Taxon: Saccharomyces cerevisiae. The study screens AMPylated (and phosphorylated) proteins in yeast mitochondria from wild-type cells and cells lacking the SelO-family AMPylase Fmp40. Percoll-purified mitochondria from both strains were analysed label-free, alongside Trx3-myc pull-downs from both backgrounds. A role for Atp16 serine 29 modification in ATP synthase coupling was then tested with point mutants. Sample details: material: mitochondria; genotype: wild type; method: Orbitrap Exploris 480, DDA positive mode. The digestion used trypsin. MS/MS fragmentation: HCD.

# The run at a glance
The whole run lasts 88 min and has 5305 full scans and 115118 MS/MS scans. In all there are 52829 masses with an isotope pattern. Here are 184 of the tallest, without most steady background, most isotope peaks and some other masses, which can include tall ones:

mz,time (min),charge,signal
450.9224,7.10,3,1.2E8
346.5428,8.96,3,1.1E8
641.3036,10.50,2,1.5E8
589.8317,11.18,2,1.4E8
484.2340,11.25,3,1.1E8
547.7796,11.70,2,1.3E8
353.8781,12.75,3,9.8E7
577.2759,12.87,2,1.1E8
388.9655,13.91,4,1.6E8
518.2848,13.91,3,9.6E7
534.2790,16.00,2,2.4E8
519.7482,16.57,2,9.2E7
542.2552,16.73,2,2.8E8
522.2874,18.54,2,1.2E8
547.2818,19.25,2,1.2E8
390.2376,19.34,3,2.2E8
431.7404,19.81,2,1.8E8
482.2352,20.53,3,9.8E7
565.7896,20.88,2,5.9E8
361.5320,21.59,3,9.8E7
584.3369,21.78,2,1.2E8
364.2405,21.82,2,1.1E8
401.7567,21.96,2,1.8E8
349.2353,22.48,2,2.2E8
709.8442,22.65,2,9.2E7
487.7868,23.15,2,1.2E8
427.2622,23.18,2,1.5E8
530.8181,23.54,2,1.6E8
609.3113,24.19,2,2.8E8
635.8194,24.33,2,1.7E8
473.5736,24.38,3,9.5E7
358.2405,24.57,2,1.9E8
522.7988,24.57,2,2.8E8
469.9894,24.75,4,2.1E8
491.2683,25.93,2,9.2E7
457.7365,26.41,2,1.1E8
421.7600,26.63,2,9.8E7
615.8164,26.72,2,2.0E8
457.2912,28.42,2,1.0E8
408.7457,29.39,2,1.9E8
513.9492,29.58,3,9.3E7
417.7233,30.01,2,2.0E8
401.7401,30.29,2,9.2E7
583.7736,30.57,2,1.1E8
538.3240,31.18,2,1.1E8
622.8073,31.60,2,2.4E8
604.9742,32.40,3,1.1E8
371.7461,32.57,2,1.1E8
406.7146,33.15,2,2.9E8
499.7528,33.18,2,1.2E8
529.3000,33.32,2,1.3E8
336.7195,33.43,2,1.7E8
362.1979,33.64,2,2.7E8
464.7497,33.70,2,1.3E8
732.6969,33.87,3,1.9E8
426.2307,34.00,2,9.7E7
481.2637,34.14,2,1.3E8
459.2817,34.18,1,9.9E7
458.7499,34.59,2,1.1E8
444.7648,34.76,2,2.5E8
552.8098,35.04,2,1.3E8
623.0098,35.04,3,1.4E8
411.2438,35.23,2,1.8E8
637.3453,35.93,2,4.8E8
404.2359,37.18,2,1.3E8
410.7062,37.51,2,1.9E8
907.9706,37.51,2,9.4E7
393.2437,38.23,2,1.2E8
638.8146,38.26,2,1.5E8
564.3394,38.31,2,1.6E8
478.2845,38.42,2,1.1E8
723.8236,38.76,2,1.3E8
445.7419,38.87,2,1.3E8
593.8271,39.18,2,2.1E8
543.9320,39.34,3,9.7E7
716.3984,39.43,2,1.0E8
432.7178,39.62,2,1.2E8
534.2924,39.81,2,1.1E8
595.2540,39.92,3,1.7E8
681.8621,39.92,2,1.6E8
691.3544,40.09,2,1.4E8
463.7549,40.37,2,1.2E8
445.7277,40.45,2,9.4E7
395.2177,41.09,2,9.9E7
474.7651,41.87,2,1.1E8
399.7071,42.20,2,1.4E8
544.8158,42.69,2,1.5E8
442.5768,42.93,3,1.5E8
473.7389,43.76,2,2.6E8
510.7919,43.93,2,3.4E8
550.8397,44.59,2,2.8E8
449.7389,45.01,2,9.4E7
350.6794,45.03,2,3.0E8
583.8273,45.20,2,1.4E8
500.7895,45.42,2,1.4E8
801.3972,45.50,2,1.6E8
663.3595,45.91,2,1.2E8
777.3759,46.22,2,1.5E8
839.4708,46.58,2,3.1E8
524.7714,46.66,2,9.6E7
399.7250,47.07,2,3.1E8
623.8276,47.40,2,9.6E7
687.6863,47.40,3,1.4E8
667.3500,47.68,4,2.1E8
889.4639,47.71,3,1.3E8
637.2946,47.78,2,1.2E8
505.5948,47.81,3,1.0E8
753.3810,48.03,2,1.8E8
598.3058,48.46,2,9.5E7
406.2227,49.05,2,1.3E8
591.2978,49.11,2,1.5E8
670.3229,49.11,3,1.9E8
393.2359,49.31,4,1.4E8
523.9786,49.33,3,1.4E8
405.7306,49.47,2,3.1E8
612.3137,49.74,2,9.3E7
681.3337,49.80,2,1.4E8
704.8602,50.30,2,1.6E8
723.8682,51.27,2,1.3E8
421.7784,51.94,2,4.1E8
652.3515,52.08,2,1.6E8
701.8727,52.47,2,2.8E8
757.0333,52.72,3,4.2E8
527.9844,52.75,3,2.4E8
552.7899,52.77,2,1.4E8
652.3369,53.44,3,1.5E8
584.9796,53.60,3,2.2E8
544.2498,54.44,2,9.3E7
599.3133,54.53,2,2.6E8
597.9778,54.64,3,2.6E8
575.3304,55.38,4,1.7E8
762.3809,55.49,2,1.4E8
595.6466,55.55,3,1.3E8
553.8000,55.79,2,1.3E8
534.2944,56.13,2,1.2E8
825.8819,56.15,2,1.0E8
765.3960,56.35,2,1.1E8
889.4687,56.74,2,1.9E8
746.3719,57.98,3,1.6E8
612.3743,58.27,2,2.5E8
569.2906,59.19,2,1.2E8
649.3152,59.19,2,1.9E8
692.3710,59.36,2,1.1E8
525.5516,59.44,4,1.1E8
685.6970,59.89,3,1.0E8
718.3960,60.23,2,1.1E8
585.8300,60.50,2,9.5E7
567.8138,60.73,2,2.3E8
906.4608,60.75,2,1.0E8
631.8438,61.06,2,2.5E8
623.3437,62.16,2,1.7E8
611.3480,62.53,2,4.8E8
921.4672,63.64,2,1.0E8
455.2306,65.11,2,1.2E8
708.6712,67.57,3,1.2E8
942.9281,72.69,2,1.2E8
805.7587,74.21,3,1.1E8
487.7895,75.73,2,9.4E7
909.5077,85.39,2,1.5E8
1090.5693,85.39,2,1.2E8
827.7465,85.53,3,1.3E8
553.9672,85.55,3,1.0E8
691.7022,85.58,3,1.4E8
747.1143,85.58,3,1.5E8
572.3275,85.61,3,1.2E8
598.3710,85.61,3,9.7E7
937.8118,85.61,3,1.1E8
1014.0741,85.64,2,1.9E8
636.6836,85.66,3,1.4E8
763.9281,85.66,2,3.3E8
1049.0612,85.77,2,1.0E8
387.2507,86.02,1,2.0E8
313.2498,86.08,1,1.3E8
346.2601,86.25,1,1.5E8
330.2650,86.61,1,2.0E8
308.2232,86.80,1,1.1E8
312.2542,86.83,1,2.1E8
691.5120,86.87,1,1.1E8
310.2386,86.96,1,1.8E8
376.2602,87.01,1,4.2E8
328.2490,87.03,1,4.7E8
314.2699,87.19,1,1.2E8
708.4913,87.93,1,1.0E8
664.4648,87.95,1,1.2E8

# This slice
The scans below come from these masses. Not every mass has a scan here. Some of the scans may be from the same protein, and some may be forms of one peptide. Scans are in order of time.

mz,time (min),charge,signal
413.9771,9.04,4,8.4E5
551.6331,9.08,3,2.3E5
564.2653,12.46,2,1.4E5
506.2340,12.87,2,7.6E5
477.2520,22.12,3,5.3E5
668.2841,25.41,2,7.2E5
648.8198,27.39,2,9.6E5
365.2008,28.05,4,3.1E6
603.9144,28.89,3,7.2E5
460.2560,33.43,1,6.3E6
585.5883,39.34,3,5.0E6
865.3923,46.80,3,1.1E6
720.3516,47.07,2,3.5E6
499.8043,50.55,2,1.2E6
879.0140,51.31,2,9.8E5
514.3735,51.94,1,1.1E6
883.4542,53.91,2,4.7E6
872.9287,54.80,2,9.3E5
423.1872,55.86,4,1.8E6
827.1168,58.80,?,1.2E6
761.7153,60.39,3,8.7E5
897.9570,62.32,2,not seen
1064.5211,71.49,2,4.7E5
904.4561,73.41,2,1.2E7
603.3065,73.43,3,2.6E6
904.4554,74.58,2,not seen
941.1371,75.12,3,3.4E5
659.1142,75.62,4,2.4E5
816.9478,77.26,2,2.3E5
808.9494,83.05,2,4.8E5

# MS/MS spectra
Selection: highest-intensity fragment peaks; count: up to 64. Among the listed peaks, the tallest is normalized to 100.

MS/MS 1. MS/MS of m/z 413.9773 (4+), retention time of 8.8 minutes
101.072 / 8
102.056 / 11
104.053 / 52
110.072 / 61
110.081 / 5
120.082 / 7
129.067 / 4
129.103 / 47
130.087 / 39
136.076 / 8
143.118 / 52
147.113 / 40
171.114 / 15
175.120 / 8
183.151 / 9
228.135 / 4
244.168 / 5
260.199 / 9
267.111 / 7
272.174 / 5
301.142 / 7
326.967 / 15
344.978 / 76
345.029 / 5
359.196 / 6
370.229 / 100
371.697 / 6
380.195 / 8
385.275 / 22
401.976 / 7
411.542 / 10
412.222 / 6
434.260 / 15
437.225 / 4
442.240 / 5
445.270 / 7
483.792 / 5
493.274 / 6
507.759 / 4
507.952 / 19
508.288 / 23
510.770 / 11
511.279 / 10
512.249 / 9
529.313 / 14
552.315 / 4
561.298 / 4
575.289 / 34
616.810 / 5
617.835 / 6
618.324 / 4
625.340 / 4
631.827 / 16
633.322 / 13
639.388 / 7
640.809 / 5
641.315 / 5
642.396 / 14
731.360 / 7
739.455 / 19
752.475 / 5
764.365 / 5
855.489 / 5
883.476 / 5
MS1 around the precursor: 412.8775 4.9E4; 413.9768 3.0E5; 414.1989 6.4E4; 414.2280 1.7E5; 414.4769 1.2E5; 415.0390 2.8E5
Marked peaks:
| m/z | ion |
|---|---|
| 147.113 | y1 |
| 260.199 | y2 |
| 639.388 | y5 |
| 752.475 | y6 |
| 445.270 | y7^2 |
| 507.952 | y13^3 |
| 764.365 | b7 |
| 301.142 | b8^3 |
| 507.759 | b9^2 |
| 640.809 | b11^2 |
| 129.103 | y1-H2O |
| 130.087 | y1-NH3 |
| 380.195 | int LHE |
| 101.072 | immonium Q |
| 102.056 | immonium E |
| 104.053 | immonium M |
| 110.072 | immonium H |
| 508.288 | y13^3 isotope |
| 641.315 | b11^2 isotope |
Proposed sequence: MGRPQGHHLHELIK (confidence 99%)
From: Non-classical export protein 1 (NCE101, Q02820)

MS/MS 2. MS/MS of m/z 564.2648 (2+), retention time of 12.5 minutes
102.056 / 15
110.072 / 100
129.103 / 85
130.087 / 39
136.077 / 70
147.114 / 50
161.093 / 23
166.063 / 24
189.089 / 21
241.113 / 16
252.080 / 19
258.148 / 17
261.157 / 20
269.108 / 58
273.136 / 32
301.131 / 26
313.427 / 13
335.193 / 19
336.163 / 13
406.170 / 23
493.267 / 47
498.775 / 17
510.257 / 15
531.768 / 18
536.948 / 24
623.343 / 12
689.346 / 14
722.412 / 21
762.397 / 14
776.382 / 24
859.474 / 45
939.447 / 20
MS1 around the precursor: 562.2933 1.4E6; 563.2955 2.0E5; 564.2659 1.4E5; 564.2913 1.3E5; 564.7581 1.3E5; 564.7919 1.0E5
Marked peaks:
| m/z | ion |
|---|---|
| 147.114 | y1 |
| 261.157 | y2 |
| 689.346 | y6 |
| 776.382 | y7 |
| 939.447 | y8 |
| 189.089 | b2 |
| 129.103 | y1-H2O |
| 130.087 | y1-NH3 |
| 161.093 | a2 |
| 102.056 | immonium E |
| 136.077 | immonium Y |
Proposed sequence: TSYSEGELNK (confidence 99%)
From: Mitochondrial import inner membrane translocase subunit TIM10 (TIM10, P87108)

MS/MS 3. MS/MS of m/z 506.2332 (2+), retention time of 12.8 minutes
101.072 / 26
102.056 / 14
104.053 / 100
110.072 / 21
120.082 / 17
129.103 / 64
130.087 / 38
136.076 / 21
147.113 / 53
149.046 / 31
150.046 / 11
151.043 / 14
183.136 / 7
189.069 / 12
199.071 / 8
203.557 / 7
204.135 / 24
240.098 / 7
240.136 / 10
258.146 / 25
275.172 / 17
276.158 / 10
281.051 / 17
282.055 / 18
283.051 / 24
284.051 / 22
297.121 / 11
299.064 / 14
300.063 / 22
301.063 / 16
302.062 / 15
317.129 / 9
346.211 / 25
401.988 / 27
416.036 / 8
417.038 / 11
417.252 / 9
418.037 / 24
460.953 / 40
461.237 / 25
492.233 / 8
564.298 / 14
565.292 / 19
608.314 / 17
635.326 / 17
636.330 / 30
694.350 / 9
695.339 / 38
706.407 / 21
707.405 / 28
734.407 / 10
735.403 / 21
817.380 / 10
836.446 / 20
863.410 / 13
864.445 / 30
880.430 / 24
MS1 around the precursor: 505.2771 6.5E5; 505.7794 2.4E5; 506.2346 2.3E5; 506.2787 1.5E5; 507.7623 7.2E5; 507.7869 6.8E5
Marked peaks:
| m/z | ion |
|---|---|
| 147.113 | y1 |
| 204.135 | y2 |
| 275.172 | y3 |
| 346.211 | y4 |
| 461.237 | y5 |
| 695.339 | y7 |
| 189.069 | b2 |
| 317.129 | b3 |
| 129.103 | y1-H2O |
| 130.087 | y1-NH3 |
| 258.146 | y3-NH3 |
| 101.072 | immonium Q |
| 104.053 | immonium M |
| 120.082 | immonium F |
Proposed sequence: MGQSFN[Deamidated]AAGK (confidence 99%)
From: Mitochondrial import inner membrane translocase subunit TIM10 (TIM10, P87108)

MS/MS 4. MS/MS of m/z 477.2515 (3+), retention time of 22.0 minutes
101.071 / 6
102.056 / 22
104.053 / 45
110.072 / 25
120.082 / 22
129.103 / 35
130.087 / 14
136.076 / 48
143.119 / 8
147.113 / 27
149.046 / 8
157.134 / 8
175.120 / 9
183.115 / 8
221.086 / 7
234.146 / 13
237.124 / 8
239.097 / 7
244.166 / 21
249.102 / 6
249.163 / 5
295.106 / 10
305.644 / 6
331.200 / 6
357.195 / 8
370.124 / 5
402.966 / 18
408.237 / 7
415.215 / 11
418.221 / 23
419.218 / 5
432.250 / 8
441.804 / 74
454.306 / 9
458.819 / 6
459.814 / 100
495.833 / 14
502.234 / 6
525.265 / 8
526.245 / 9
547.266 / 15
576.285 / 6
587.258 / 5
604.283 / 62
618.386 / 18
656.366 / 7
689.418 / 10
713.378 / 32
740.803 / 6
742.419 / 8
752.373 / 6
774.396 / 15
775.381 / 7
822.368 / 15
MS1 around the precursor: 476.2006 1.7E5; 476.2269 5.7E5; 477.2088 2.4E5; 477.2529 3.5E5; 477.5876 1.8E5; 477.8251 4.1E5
Marked peaks:
| m/z | ion |
|---|---|
| 147.113 | y1 |
| 415.215 | y3 |
| 656.366 | y5 |
| 713.378 | y6 |
| 357.195 | y6^2 |
| 418.221 | b3 |
| 547.266 | b4 |
| 604.283 | b5 |
| 774.396 | b7 |
| 129.103 | y1-H2O |
| 130.087 | y1-NH3 |
| 525.265 | y4-H2O |
| 526.245 | y4-NH3 |
| 587.258 | b5-NH3 |
| 101.071 | immonium Q |
| 102.056 | immonium E |
| 104.053 | immonium M |
| 110.072 | immonium H |
| 120.082 | immonium F |
Proposed sequence: RFNEGLGLQHMK (confidence 99%)
From: CDP-diacylglycerol--glycerol-3-phosphate 3-phosphatidyltransferase (PGS1, P25578)

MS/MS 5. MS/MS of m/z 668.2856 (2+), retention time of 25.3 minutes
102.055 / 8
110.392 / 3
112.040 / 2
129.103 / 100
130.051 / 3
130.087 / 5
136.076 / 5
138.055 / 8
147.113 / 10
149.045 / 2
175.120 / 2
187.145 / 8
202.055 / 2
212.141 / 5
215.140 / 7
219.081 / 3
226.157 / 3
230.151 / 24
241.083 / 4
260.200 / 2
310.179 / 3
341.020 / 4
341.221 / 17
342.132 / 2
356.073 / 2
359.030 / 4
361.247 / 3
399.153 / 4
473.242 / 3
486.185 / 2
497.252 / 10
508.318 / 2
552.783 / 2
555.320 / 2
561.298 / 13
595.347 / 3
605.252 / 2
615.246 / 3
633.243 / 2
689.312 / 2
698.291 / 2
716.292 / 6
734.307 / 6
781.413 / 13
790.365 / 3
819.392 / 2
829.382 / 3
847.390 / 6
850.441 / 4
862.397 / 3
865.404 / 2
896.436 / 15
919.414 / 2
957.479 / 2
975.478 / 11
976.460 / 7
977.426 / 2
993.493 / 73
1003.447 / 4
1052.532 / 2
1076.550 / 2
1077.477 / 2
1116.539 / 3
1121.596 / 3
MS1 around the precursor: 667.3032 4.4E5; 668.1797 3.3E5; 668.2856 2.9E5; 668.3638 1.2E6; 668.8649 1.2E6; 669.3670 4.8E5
Marked peaks:
| m/z | ion |
|---|---|
| 147.113 | y1 |
| 310.179 | y2 |
| 473.242 | y3 |
| 689.312 | y5 |
| 790.365 | y6 |
| 919.414 | y7 |
| 1077.477 | y9 |
| 130.051 | b1 |
| 129.103 | y1-H2O |
| 130.087 | y1-NH3 |
| 241.083 | b2-H2O |
| 342.132 | b3-H2O |
| 399.153 | b4-H2O |
| 102.055 | a1 |
| 136.076 | immonium Y |
Proposed sequence: [Acetyl]-SETGETSEYYK (confidence 90%)
From: Cytochrome oxidase assembly factor 4 (COA4, Q05809)

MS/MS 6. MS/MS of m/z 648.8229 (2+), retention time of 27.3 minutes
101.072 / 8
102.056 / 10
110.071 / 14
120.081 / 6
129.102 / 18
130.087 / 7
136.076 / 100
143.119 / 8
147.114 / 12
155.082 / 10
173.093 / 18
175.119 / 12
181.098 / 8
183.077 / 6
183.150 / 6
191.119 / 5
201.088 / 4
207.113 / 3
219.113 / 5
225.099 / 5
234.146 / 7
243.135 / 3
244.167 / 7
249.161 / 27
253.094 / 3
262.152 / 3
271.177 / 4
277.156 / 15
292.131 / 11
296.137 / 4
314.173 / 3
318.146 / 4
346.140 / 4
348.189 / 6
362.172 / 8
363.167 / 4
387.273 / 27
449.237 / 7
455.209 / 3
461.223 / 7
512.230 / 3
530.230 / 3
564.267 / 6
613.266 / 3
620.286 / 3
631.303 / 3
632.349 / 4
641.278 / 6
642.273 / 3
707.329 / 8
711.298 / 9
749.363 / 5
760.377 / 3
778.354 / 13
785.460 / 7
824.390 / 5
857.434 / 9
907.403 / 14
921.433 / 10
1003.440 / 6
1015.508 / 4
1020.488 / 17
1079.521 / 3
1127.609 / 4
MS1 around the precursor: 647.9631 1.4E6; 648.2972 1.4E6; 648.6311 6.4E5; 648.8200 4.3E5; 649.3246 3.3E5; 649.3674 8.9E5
Marked peaks:
| m/z | ion |
|---|---|
| 147.114 | y1 |
| 620.286 | y5 |
| 707.329 | y6 |
| 778.354 | y7 |
| 907.403 | y8 |
| 1020.488 | y9 |
| 277.156 | b2 |
| 129.102 | y1-H2O |
| 130.087 | y1-NH3 |
| 249.161 | a2 |
| 314.173 | int LEA |
| 101.072 | immonium Q |
| 102.056 | immonium E |
| 136.076 | immonium Y |
Proposed sequence: YLLEASEESQK (confidence 99%)
From: [Pyruvate dehydrogenase (acetyl-transferring)] kinase 2, mitochondrial (PKP2, P53170)

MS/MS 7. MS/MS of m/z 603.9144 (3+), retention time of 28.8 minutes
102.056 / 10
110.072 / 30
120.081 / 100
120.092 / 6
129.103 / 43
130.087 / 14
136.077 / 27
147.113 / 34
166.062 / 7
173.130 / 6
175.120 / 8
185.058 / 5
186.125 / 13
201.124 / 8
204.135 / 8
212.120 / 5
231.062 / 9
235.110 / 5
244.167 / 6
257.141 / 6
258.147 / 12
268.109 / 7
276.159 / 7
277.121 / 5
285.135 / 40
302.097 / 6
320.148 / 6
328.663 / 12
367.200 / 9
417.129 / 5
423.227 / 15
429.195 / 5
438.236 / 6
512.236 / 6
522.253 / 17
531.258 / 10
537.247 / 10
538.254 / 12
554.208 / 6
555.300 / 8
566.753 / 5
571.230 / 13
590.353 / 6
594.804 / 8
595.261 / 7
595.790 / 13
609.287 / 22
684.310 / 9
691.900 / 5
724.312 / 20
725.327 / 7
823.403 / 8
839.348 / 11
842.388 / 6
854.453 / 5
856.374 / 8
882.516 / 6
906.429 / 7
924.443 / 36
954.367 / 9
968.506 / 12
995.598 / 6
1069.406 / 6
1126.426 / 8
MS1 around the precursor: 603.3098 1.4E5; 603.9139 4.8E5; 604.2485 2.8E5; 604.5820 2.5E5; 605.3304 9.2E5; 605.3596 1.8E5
Marked peaks:
| m/z | ion |
|---|---|
| 147.113 | y1 |
| 276.159 | y2 |
| 423.227 | y3 |
| 212.120 | y3^2 |
| 538.254 | y4 |
| 609.287 | y5 |
| 724.312 | y6 |
| 839.348 | y7 |
| 954.367 | y8 |
| 1069.406 | y9 |
| 1126.426 | y10 |
| 571.230 | b5 |
| 684.310 | b6 |
| 856.374 | b8 |
| 129.103 | y1-H2O |
| 130.087 | y1-NH3 |
| 258.147 | y2-H2O |
| 554.208 | b5-NH3 |
| 231.062 | int DD |
| 277.121 | int FE |
| 417.129 | int DDDA |
| 102.056 | immonium E |
| 110.072 | immonium H |
| 120.081 | immonium F |
Proposed sequence: FGDHNLGDDDDADFEK (confidence 99%)
From: Uncharacterized protein YKL187C (YKL187C, P34231)

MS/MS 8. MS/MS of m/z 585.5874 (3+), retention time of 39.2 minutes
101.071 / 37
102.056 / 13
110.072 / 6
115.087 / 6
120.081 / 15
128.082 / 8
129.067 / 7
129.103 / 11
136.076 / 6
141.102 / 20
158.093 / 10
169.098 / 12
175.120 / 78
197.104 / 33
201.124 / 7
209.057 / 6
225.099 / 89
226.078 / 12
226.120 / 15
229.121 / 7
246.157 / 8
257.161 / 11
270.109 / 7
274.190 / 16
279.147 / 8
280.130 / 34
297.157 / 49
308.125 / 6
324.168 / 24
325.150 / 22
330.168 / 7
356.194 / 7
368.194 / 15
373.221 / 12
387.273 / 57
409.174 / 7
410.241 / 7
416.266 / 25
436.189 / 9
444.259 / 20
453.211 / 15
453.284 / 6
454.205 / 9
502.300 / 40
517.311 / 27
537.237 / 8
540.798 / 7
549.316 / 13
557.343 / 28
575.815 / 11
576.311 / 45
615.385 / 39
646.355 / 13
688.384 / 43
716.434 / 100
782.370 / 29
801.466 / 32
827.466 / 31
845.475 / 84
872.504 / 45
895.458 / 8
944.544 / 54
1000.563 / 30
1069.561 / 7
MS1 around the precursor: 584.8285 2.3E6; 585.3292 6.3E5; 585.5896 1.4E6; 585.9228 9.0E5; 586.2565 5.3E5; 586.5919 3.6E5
Marked peaks: -
Proposed sequence: not identified

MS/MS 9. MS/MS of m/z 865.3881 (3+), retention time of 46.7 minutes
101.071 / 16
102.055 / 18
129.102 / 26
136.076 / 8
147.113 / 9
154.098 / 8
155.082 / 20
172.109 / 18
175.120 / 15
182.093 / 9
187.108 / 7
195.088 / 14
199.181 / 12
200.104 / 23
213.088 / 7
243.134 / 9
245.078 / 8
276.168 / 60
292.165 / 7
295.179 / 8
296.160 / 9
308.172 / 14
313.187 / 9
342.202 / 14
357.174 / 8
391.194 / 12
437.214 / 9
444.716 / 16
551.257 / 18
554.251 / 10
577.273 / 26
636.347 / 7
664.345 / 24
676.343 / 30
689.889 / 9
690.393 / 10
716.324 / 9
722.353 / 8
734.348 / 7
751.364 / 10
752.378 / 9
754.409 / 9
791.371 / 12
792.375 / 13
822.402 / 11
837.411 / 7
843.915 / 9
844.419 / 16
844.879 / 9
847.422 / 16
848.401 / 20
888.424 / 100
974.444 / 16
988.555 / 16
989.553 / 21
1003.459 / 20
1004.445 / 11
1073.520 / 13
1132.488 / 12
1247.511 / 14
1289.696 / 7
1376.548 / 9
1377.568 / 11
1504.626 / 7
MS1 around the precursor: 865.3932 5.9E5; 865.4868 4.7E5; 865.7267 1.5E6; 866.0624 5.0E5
Marked peaks:
| m/z | ion |
|---|---|
| 175.120 | y1 |
| 276.168 | y2 |
| 391.194 | y3 |
| 577.273 | y4 |
| 676.343 | y5 |
| 791.371 | y6 |
| 888.424 | y7 |
| 444.716 | y7^2 |
| 1003.459 | y8 |
| 1132.488 | y9 |
| 1247.511 | y10 |
| 1376.548 | y11 |
| 1504.626 | y12 |
| 200.104 | b2 |
| 313.187 | b3 |
| 734.348 | b6 |
| 182.093 | b2-H2O |
| 295.179 | b3-H2O |
| 296.160 | b3-NH3 |
| 554.251 | b5-NH3 |
| 716.324 | b6-H2O |
| 844.419 | b7-H2O |
| 974.444 | b8-NH3 |
| 1073.520 | b9-NH3 |
| 844.879 | b14-H2O^2 |
| 101.071 | a1 |
| 172.109 | a2 |
| 213.088 | int DP |
| 243.134 | int LE |
| 245.078 | int ED |
| 292.165 | int YK |
| 102.055 | immonium E |
| 136.076 | immonium Y |
Proposed sequence: QALEEYKEVQEDEDPDVWDTR (confidence 90%)
From: Cytochrome oxidase assembly factor 4 (COA4, Q05809)

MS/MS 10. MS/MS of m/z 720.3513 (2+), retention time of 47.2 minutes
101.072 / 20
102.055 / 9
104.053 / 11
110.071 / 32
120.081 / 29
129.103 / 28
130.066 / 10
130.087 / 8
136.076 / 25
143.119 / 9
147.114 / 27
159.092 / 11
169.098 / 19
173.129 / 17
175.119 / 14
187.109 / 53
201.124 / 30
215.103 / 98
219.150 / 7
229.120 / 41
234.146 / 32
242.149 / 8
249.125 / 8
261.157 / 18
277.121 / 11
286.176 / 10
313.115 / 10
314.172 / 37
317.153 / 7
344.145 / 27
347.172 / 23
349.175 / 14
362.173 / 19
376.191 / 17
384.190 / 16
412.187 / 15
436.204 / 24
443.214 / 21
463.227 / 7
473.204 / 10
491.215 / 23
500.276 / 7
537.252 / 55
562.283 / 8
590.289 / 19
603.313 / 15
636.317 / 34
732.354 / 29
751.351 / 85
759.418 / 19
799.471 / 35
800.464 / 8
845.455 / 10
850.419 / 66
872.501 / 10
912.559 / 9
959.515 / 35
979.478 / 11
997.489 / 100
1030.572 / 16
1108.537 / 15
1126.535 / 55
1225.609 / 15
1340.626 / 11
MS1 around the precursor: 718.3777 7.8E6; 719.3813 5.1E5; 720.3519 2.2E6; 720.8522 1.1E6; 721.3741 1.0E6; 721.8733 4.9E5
Marked peaks:
| m/z | ion |
|---|---|
| 147.114 | y1 |
| 234.146 | y2 |
| 349.175 | y3 |
| 436.204 | y4 |
| 537.252 | y5 |
| 636.317 | y6 |
| 751.351 | y7 |
| 850.419 | y8 |
| 997.489 | y9 |
| 1126.535 | y10 |
| 1225.609 | y11 |
| 1340.626 | y12 |
| 215.103 | b2 |
| 314.172 | b3 |
| 443.214 | b4 |
| 590.289 | b5 |
| 129.103 | y1-H2O |
| 130.087 | y1-NH3 |
| 979.478 | y9-H2O |
| 1108.537 | y10-H2O |
| 187.109 | a2 |
| 286.176 | a3 |
| 173.129 | int VT-CO |
| 201.124 | int VT |
| 229.120 | int VE |
| 249.125 | int EF-CO |
| 277.121 | int EF |
| 344.145 | int DVE |
| 362.173 | int FVD |
| 376.191 | int VEF |
| 491.215 | int DVEF |
| 102.055 | immonium E |
| 120.081 | immonium F |
Proposed sequence: VDVEFVDVTSDSK (confidence 99%)
From: Mitochondrial metal transporter 2 (MMT2, Q08970)

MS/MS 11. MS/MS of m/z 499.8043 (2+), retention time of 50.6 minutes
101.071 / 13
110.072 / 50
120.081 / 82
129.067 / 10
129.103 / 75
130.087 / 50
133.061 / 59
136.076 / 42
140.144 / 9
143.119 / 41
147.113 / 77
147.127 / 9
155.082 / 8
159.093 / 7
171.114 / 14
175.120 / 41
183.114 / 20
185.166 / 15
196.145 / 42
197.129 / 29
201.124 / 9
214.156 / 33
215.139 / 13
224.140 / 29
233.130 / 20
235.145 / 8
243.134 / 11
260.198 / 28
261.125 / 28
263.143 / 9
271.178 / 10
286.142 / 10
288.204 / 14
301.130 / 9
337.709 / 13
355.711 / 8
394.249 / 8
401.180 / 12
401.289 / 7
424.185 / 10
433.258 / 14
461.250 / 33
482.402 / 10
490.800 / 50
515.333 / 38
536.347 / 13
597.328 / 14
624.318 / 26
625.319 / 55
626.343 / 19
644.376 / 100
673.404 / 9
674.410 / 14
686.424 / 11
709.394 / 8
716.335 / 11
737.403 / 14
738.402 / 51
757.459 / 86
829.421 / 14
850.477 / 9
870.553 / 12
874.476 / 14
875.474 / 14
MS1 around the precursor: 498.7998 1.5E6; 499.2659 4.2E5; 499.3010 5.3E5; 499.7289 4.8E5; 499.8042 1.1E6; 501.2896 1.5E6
Marked peaks:
| m/z | ion |
|---|---|
| 175.120 | y1 |
| 288.204 | y2 |
| 401.289 | y3 |
| 515.333 | y4 |
| 644.376 | y5 |
| 757.459 | y6 |
| 271.178 | y2-NH3 |
| 224.140 | b2-H2O |
| 101.071 | a1 |
| 214.156 | a2 |
| 490.800 | parent-H2O^2 |
Proposed sequence: QLIENLIR (confidence 99%)
From: Peroxisomal coenzyme A diphosphatase 1, peroxisomal (PCD1, Q12524)

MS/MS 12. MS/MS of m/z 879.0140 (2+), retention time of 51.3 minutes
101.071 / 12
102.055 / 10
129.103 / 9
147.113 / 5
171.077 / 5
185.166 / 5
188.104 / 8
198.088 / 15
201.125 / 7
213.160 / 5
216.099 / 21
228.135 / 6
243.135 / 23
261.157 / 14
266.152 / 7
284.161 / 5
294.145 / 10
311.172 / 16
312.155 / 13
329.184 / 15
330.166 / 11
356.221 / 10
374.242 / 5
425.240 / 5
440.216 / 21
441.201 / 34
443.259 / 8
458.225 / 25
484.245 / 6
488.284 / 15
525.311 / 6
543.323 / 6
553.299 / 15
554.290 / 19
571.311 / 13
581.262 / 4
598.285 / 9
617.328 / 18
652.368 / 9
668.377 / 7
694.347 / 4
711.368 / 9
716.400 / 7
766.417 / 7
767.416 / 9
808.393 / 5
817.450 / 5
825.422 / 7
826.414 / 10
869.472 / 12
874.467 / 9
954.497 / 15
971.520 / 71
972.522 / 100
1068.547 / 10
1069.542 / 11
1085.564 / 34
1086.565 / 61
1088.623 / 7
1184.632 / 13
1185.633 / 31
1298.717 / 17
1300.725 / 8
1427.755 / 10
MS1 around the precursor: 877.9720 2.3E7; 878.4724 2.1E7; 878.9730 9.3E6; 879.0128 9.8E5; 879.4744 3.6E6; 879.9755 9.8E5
Marked peaks: -
Proposed sequence: unassigned

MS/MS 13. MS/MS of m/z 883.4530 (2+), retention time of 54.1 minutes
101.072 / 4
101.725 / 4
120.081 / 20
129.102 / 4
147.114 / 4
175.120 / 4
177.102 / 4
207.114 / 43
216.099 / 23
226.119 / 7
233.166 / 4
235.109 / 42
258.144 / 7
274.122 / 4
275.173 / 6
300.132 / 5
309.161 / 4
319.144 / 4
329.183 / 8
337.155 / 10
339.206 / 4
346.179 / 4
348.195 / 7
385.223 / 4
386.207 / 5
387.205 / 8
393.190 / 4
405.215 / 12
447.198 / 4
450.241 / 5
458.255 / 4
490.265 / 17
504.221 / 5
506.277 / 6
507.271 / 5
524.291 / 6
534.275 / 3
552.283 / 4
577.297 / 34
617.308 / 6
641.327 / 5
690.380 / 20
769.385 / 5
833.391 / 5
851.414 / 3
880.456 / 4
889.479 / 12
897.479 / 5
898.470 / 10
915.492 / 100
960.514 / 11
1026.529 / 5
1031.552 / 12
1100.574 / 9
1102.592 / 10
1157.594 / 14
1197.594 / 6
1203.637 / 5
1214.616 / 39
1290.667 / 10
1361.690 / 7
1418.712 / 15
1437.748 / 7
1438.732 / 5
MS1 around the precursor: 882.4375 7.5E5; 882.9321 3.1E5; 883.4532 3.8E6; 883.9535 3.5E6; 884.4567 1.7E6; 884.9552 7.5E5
Marked peaks:
| m/z | ion |
|---|---|
| 147.114 | y1 |
| 275.173 | y2 |
| 490.265 | y4 |
| 577.297 | y5 |
| 690.380 | y6 |
| 915.492 | y8 |
| 458.255 | y8^2 |
| 1100.574 | y10 |
| 1157.594 | y11 |
| 1214.616 | y12 |
| 1361.690 | y13 |
| 1418.712 | y14 |
| 235.109 | b2 |
| 348.195 | b3 |
| 405.215 | b4 |
| 552.283 | b5 |
| 851.414 | b9 |
| 129.102 | y1-H2O |
| 258.144 | y2-NH3 |
| 385.223 | y3-H2O |
| 386.207 | y3-NH3 |
| 897.479 | y8-H2O |
| 898.470 | y8-NH3 |
| 1026.529 | y9-NH3 |
| 1197.594 | y12-NH3 |
| 387.205 | b4-H2O |
| 534.275 | b5-H2O |
| 833.391 | b9-H2O |
| 207.114 | a2 |
| 524.291 | a5 |
| 216.099 | int SQ |
| 226.119 | int QP |
| 300.132 | int GGGQ |
| 329.183 | int QLS |
| 339.206 | int PQL |
| 641.327 | int PQLSSQ |
| 101.072 | immonium Q |
| 120.081 | immonium F |
Proposed sequence: SFLGFGGGQPQLSSQQK (confidence 99%)
From: Mitochondrial import inner membrane translocase subunit TIM10 (TIM10, P87108)

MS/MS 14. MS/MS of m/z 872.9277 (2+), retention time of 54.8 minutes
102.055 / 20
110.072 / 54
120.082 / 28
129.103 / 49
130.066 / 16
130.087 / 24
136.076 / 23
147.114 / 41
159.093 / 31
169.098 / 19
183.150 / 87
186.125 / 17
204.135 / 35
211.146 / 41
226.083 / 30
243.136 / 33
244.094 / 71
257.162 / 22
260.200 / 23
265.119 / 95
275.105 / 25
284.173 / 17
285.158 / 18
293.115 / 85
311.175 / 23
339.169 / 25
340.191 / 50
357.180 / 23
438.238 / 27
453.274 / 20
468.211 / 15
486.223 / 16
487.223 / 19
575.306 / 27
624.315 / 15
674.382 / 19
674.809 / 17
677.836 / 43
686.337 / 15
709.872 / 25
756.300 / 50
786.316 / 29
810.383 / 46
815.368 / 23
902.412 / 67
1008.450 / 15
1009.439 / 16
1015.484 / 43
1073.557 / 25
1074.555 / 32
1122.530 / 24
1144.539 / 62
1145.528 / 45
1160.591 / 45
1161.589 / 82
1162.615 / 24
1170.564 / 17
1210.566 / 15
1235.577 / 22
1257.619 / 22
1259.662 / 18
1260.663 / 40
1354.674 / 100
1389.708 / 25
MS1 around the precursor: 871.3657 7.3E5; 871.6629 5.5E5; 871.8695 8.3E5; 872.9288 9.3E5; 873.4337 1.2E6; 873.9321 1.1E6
Marked peaks:
| m/z | ion |
|---|---|
| 147.114 | y1 |
| 204.135 | y2 |
| 438.238 | y4 |
| 624.315 | y5 |
| 285.158 | b4 |
| 1008.450 | b10 |
| 129.103 | y1-H2O |
| 130.087 | y1-NH3 |
| 186.125 | y2-H2O |
| 257.162 | a4 |
| 102.055 | immonium E |
| 110.072 | immonium H |
| 120.082 | immonium F |
| 159.093 | immonium W |
Proposed sequence: AGGVLHDDENLWSFGK (confidence 90%)
From: [Pyruvate dehydrogenase (acetyl-transferring)] kinase 2, mitochondrial (PKP2, P53170)
Likely co-fragmented peptide: ENLEVSGENVVEADLK, charge 2, m/z 872.93; its peaks: b2 244.094, y2 260.200, b3 357.180, b4 486.223, y5 575.306, y6 674.382, y10 1073.557, y11 1160.591, y12 1259.662

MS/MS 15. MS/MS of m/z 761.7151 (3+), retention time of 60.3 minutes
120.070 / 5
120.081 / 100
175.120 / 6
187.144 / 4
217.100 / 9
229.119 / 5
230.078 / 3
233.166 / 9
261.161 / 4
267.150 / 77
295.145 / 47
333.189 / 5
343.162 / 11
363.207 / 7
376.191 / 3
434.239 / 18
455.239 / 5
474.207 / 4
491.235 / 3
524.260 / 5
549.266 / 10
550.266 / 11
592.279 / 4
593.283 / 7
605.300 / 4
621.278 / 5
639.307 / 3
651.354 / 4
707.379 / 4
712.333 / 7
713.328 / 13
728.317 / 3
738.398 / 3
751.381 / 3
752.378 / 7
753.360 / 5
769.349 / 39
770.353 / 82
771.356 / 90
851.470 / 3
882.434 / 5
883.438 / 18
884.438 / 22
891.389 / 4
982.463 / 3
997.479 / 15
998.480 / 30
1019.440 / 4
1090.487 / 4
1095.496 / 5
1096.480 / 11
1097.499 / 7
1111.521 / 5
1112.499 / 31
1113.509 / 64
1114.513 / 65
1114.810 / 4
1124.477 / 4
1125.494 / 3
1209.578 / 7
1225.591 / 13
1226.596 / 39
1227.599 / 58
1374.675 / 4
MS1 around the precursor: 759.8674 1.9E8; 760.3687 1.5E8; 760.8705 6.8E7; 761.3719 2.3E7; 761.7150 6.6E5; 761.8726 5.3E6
Marked peaks:
| m/z | ion |
|---|---|
| 728.317 | y6 |
| 891.389 | y7 |
| 1019.440 | y8 |
| 1090.487 | y9 |
| 455.239 | b4 |
| 651.354 | b6 |
| 738.398 | b7 |
| 851.470 | b8 |
| 217.100 | y4-NH3^2 |
| 593.283 | y10-H2O^2 |
Proposed sequence: RSPNPVSLTQLAQYYDDSTK (confidence 90%)
From: [Pyruvate dehydrogenase (acetyl-transferring)] kinase 2, mitochondrial (PKP2, P53170)

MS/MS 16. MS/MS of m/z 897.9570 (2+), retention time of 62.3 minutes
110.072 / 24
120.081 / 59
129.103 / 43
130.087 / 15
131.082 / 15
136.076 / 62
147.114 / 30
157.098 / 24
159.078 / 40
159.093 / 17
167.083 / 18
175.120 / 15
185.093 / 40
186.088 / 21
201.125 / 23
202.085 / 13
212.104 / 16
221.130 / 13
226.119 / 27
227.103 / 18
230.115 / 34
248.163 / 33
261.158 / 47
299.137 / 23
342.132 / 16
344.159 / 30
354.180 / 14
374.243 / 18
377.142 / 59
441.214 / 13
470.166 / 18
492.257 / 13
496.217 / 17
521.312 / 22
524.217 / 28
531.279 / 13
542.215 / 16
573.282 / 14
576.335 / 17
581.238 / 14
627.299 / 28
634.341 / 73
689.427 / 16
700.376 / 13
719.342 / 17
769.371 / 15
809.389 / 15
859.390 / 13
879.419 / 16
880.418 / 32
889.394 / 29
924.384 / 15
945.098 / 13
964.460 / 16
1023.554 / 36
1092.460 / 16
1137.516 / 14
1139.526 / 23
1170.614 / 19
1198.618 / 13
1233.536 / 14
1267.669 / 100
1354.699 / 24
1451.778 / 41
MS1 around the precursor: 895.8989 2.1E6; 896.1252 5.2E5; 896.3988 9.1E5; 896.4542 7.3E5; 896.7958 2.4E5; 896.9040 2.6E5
Marked peaks:
| m/z | ion |
|---|---|
| 147.114 | y1 |
| 248.163 | y2 |
| 576.335 | y5 |
| 689.427 | y6 |
| 1023.554 | y9 |
| 1170.614 | y10 |
| 1267.669 | y11 |
| 634.341 | y11^2 |
| 1354.699 | y12 |
| 1451.778 | y13 |
| 159.078 | b2 |
| 230.115 | b3 |
| 344.159 | b4 |
| 441.214 | b5 |
| 129.103 | y1-H2O |
| 130.087 | y1-NH3 |
| 212.104 | b3-H2O |
| 131.082 | a2 |
| 157.098 | int PS-CO |
| 167.083 | int PS-H2O |
| 185.093 | int PS |
| 186.088 | int AN |
| 299.137 | int NPS |
| 354.180 | int AANP |
| 120.081 | immonium F |
| 136.076 | immonium Y |
Proposed sequence: SAANPSPFGNYLNTITK (confidence 99%)
From: CDP-diacylglycerol--glycerol-3-phosphate 3-phosphatidyltransferase (PGS1, P25578)

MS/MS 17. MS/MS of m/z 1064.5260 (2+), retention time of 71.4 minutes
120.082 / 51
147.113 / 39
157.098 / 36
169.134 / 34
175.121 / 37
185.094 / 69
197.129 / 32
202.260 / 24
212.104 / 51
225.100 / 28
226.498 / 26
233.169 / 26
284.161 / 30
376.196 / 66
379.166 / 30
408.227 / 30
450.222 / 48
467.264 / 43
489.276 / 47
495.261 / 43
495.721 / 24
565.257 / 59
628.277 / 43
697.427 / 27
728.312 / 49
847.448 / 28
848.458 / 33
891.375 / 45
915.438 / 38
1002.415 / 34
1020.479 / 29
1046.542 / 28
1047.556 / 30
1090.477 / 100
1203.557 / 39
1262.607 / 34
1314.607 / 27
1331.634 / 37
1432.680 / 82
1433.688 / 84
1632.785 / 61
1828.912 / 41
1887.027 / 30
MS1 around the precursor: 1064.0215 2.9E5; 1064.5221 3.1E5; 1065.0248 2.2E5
Marked peaks:
| m/z | ion |
|---|---|
| 147.113 | y1 |
| 450.222 | y4 |
| 565.257 | y5 |
| 728.312 | y6 |
| 891.375 | y7 |
| 1090.477 | y9 |
| 1203.557 | y10 |
| 1331.634 | y11 |
| 1432.680 | y12 |
| 1632.785 | y14 |
| 1828.912 | y16 |
| 185.094 | b2 |
| 495.261 | b5 |
| 1002.415 | y8-NH3 |
| 1314.607 | y11-NH3 |
| 379.166 | b4-NH3 |
| 157.098 | a2 |
| 467.264 | a5 |
| 169.134 | int PV-CO |
| 197.129 | int PV |
| 212.104 | int PN |
| 284.161 | int PVS |
| 408.227 | int PNPV |
| 1433.688 | y12 isotope |
Proposed sequence: SPNPVSLTQLAQYYDDSTK at M+1 (confidence 99%)
From: [Pyruvate dehydrogenase (acetyl-transferring)] kinase 2, mitochondrial (PKP2, P53170)

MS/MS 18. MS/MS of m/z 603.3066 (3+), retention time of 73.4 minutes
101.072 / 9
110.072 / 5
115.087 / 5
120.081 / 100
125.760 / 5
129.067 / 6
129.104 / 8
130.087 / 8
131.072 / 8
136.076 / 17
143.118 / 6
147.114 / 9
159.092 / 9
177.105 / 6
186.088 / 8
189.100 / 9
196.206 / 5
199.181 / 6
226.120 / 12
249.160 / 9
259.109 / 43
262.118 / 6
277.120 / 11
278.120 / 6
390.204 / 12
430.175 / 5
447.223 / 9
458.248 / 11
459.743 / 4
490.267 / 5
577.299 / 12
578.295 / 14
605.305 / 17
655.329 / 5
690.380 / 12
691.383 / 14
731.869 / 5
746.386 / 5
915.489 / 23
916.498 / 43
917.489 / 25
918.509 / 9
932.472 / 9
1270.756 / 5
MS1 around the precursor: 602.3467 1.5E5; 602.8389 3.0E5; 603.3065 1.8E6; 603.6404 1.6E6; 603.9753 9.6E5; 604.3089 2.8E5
Against scan 13, this peptide measures about 42.01 Da heavier. Shared peaks include scan 13's y1, y4, y5, y6, y8 and y8^2. Moved by the same mass: that scan's b2 to 277.120, b3 to 390.204, b4 to 447.223.
Marked peaks:
| m/z | ion |
|---|---|
| 147.114 | y1 |
| 490.267 | y4 |
| 577.299 | y5 |
| 690.380 | y6 |
| 915.489 | y8 |
| 458.248 | y8^2 |
| 277.120 | b2 |
| 390.204 | b3 |
| 447.223 | b4 |
| 129.104 | y1-H2O |
| 130.087 | y1-NH3 |
| 259.109 | b2-H2O |
| 186.088 | int GQ |
| 226.120 | int QP |
| 262.118 | int GFG |
| 101.072 | immonium Q |
| 120.081 | immonium F |
Proposed sequence: [Acetyl]-SFLGFGGGQPQLSSQQK (confidence 99%)
From: Mitochondrial import inner membrane translocase subunit TIM10 (TIM10, P87108)

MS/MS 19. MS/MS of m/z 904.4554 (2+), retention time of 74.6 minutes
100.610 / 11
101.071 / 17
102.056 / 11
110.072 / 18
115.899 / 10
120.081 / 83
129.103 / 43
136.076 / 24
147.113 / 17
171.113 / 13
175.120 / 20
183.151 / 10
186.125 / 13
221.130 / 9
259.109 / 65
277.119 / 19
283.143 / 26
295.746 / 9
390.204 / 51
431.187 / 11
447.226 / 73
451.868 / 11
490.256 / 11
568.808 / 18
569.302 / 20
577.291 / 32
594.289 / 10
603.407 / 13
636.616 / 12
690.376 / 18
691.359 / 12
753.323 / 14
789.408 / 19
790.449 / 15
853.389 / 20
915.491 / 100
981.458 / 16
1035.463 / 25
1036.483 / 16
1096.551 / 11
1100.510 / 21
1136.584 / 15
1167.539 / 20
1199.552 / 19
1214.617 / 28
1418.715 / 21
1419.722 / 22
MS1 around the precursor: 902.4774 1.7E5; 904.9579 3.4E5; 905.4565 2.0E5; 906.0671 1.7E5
Same neutral mass as scan 18, in a different charge state. Shared peaks include scan 18's b2, b3, b4, y1, y4, y5, y6 and y8.
Marked peaks:
| m/z | ion |
|---|---|
| 147.113 | y1 |
| 490.256 | y4 |
| 577.291 | y5 |
| 690.376 | y6 |
| 915.491 | y8 |
| 1214.617 | y12 |
| 1418.715 | y14 |
| 277.119 | b2 |
| 390.204 | b3 |
| 447.226 | b4 |
| 594.289 | b5 |
| 129.103 | y1-H2O |
| 259.109 | b2-H2O |
| 1100.510 | b11-H2O |
| 102.056 | a1 |
| 171.113 | int LG |
| 283.143 | int GQP |
| 431.187 | int SSQQ |
| 101.071 | immonium Q |
| 120.081 | immonium F |
| 1419.722 | y14 isotope |
Proposed sequence: [Acetyl]-SFLGFGGGQPQLSSQQK (confidence 99%)
From: Mitochondrial import inner membrane translocase subunit TIM10 (TIM10, P87108)

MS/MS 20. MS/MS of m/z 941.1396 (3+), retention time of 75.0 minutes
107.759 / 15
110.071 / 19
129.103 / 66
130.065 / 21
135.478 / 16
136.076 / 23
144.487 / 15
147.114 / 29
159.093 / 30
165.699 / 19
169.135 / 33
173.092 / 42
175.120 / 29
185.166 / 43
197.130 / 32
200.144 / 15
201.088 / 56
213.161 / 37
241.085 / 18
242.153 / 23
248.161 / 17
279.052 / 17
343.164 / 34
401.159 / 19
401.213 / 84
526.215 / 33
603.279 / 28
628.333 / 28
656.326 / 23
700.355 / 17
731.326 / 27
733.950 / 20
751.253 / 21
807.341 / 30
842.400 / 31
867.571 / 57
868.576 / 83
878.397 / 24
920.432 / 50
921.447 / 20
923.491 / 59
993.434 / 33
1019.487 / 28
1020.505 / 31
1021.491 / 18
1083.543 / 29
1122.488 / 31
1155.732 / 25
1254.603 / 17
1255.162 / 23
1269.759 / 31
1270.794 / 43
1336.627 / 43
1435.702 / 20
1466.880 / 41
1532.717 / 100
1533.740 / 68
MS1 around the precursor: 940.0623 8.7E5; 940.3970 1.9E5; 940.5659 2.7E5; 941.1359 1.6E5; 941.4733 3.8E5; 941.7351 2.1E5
Marked peaks:
| m/z | ion |
|---|---|
| 175.120 | y1 |
| 401.213 | y3 |
| 603.279 | y5 |
| 731.326 | y6 |
| 878.397 | y7 |
| 993.434 | y8 |
| 1122.488 | y9 |
| 1336.627 | y11 |
| 1532.717 | y13 |
| 1083.543 | y18^2 |
| 1254.603 | y21^2 |
| 201.088 | b2 |
| 656.326 | b6 |
| 526.215 | b5-NH3 |
| 173.092 | a2 |
| 628.333 | a6 |
| 343.164 | int LDN |
| 136.076 | immonium Y |
Proposed sequence: AELDNLLQYTKPVTLEDFQSDPER (confidence 99%)
From: CDP-diacylglycerol--glycerol-3-phosphate 3-phosphatidyltransferase (PGS1, P25578)

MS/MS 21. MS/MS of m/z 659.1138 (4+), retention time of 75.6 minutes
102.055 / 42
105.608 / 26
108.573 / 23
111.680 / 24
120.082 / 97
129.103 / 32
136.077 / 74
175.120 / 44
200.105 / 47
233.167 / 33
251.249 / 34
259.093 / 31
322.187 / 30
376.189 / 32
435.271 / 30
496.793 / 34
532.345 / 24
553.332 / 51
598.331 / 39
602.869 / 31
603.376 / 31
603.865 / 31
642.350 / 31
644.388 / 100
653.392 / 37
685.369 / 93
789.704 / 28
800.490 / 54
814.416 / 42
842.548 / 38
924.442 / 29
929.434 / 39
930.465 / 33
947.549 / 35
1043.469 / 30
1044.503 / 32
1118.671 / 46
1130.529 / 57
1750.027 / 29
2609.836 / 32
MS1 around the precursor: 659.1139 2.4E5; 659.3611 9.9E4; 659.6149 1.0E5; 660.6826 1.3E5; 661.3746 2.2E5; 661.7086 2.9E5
Marked peaks:
| m/z | ion |
|---|---|
| 175.120 | y1 |
| 322.187 | y2 |
| 435.271 | y3 |
| 598.331 | y4 |
| 685.369 | y5 |
| 814.416 | y6 |
| 929.434 | y7 |
| 1043.469 | y8 |
| 1130.529 | y9 |
| 653.392 | b6 |
| 496.793 | b9^2 |
| 553.332 | b10^2 |
| 602.869 | b11^2 |
| 644.388 | b12-H2O^2 |
| 102.055 | immonium E |
| 120.082 | immonium F |
| 136.077 | immonium Y |
| 603.376 | b11^2 isotope |
Proposed sequence: KGLEKPEPIIVTVVSNDESYLFR (confidence 99%)
From: [Pyruvate dehydrogenase (acetyl-transferring)] kinase 2, mitochondrial (PKP2, P53170)

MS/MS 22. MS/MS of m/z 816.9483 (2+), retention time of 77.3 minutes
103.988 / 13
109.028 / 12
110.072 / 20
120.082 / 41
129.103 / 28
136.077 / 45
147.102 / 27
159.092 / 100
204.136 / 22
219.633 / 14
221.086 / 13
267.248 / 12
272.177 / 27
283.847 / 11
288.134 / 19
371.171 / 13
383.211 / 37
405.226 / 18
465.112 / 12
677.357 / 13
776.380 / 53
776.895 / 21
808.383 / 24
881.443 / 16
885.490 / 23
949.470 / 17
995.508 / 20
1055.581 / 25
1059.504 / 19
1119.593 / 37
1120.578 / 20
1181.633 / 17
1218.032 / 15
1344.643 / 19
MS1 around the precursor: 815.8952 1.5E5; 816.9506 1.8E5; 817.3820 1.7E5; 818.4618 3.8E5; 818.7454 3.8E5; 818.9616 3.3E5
Marked peaks:
| m/z | ion |
|---|---|
| 204.136 | y2 |
| 677.357 | y7 |
| 949.470 | y10 |
| 1119.593 | y12 |
| 1055.581 | b10 |
| 129.103 | y1-H2O |
| 383.211 | b3-H2O |
| 159.092 | immonium W |
Proposed sequence: ITWIGLASNVGM[Oxidation]AVGK (confidence 90%)
From: Mitochondrial metal transporter 2 (MMT2, Q08970)

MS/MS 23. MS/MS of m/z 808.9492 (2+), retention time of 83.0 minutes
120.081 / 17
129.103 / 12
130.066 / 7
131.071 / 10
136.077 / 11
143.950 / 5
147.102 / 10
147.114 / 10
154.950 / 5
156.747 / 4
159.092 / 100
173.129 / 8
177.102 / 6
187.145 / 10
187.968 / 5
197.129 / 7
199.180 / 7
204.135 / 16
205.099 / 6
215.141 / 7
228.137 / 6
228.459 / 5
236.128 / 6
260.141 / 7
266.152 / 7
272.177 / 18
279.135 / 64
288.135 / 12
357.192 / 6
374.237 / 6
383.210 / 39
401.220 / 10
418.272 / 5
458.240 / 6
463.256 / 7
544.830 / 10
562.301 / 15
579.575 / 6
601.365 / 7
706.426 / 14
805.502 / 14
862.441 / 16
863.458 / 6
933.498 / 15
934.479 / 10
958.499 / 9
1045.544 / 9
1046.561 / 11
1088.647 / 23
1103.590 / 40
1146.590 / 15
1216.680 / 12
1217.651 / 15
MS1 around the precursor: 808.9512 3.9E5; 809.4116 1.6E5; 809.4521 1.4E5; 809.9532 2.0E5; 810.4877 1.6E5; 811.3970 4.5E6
Marked peaks:
| m/z | ion |
|---|---|
| 147.114 | y1 |
| 204.135 | y2 |
| 374.237 | y4 |
| 562.301 | y6 |
| 862.441 | y9 |
| 933.498 | y10 |
| 1046.561 | y11 |
| 1103.590 | y12 |
| 1216.680 | y13 |
| 215.141 | b2 |
| 401.220 | b3 |
| 129.103 | y1-H2O |
| 458.240 | y10-H2O^2 |
| 197.129 | b2-H2O |
| 383.210 | b3-H2O |
| 187.145 | a2 |
| 228.137 | int AVG |
| 260.141 | int TW-CO |
| 288.135 | int TW |
| 357.192 | int WIG |
| 159.092 | immonium W |
Proposed sequence: ITWIGLASNVGMAVGK (confidence 99%)
From: Mitochondrial metal transporter 2 (MMT2, Q08970)

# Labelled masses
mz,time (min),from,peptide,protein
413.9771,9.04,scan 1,MGRPQGHHLHELIK,NCE101
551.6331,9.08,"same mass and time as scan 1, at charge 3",MGRPQGHHLHELIK,NCE101
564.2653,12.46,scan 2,TSYSEGELNK,TIM10
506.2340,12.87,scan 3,MGQSFN[Deamidated]AAGK,TIM10
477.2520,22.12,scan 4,RFNEGLGLQHMK,PGS1
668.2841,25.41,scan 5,[Acetyl]-SETGETSEYYK,COA4
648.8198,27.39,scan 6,YLLEASEESQK,PKP2
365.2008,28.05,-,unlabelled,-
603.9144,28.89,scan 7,FGDHNLGDDDDADFEK,YKL187C
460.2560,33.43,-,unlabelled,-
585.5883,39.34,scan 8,unlabelled,-
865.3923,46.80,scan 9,QALEEYKEVQEDEDPDVWDTR,COA4
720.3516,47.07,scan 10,VDVEFVDVTSDSK,MMT2
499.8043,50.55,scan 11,QLIENLIR,PCD1
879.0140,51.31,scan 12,unlabelled,-
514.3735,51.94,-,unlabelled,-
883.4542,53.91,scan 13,SFLGFGGGQPQLSSQQK,TIM10
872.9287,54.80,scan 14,AGGVLHDDENLWSFGK,PKP2
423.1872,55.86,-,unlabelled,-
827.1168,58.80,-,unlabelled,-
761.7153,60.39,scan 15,RSPNPVSLTQLAQYYDDSTK,PKP2
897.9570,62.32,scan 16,SAANPSPFGNYLNTITK,PGS1
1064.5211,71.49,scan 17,SPNPVSLTQLAQYYDDSTK at M+1,PKP2
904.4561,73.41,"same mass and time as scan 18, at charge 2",[Acetyl]-SFLGFGGGQPQLSSQQK,TIM10
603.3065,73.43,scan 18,[Acetyl]-SFLGFGGGQPQLSSQQK,TIM10
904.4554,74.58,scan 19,[Acetyl]-SFLGFGGGQPQLSSQQK,TIM10
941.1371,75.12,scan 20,AELDNLLQYTKPVTLEDFQSDPER,PGS1
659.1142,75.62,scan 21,KGLEKPEPIIVTVVSNDESYLFR,PKP2
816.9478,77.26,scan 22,ITWIGLASNVGM[Oxidation]AVGK,MMT2
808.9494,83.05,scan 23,ITWIGLASNVGMAVGK,MMT2

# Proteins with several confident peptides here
- Scans 2, 3, 13, 18 and 19: 3 peptides of Mitochondrial import inner membrane translocase subunit TIM10 (TIM10, P87108). These scans cover residues 2-18, 47-56 and 83-92 of its 93 residues.
- Scans 4, 16 and 20: 3 peptides of CDP-diacylglycerol--glycerol-3-phosphate 3-phosphatidyltransferase (PGS1, P25578). These scans cover residues 31-47, 173-184 and 481-504 of its 521 residues.
- Scans 5 and 9: 2 peptides of Cytochrome oxidase assembly factor 4 (COA4, Q05809). These scans cover residues 2-33 of its 96 residues.
- Scans 6, 14, 15, 17 and 21: 5 peptides of [Pyruvate dehydrogenase (acetyl-transferring)] kinase 2, mitochondrial (PKP2, P53170). These scans cover residues 75-94, 252-262, 316-338 and 343-358 of its 491 residues.
- Scans 10, 22 and 23: 2 peptides of Mitochondrial metal transporter 2 (MMT2, Q08970). These scans cover residues 132-147 and 443-455 of its 484 residues.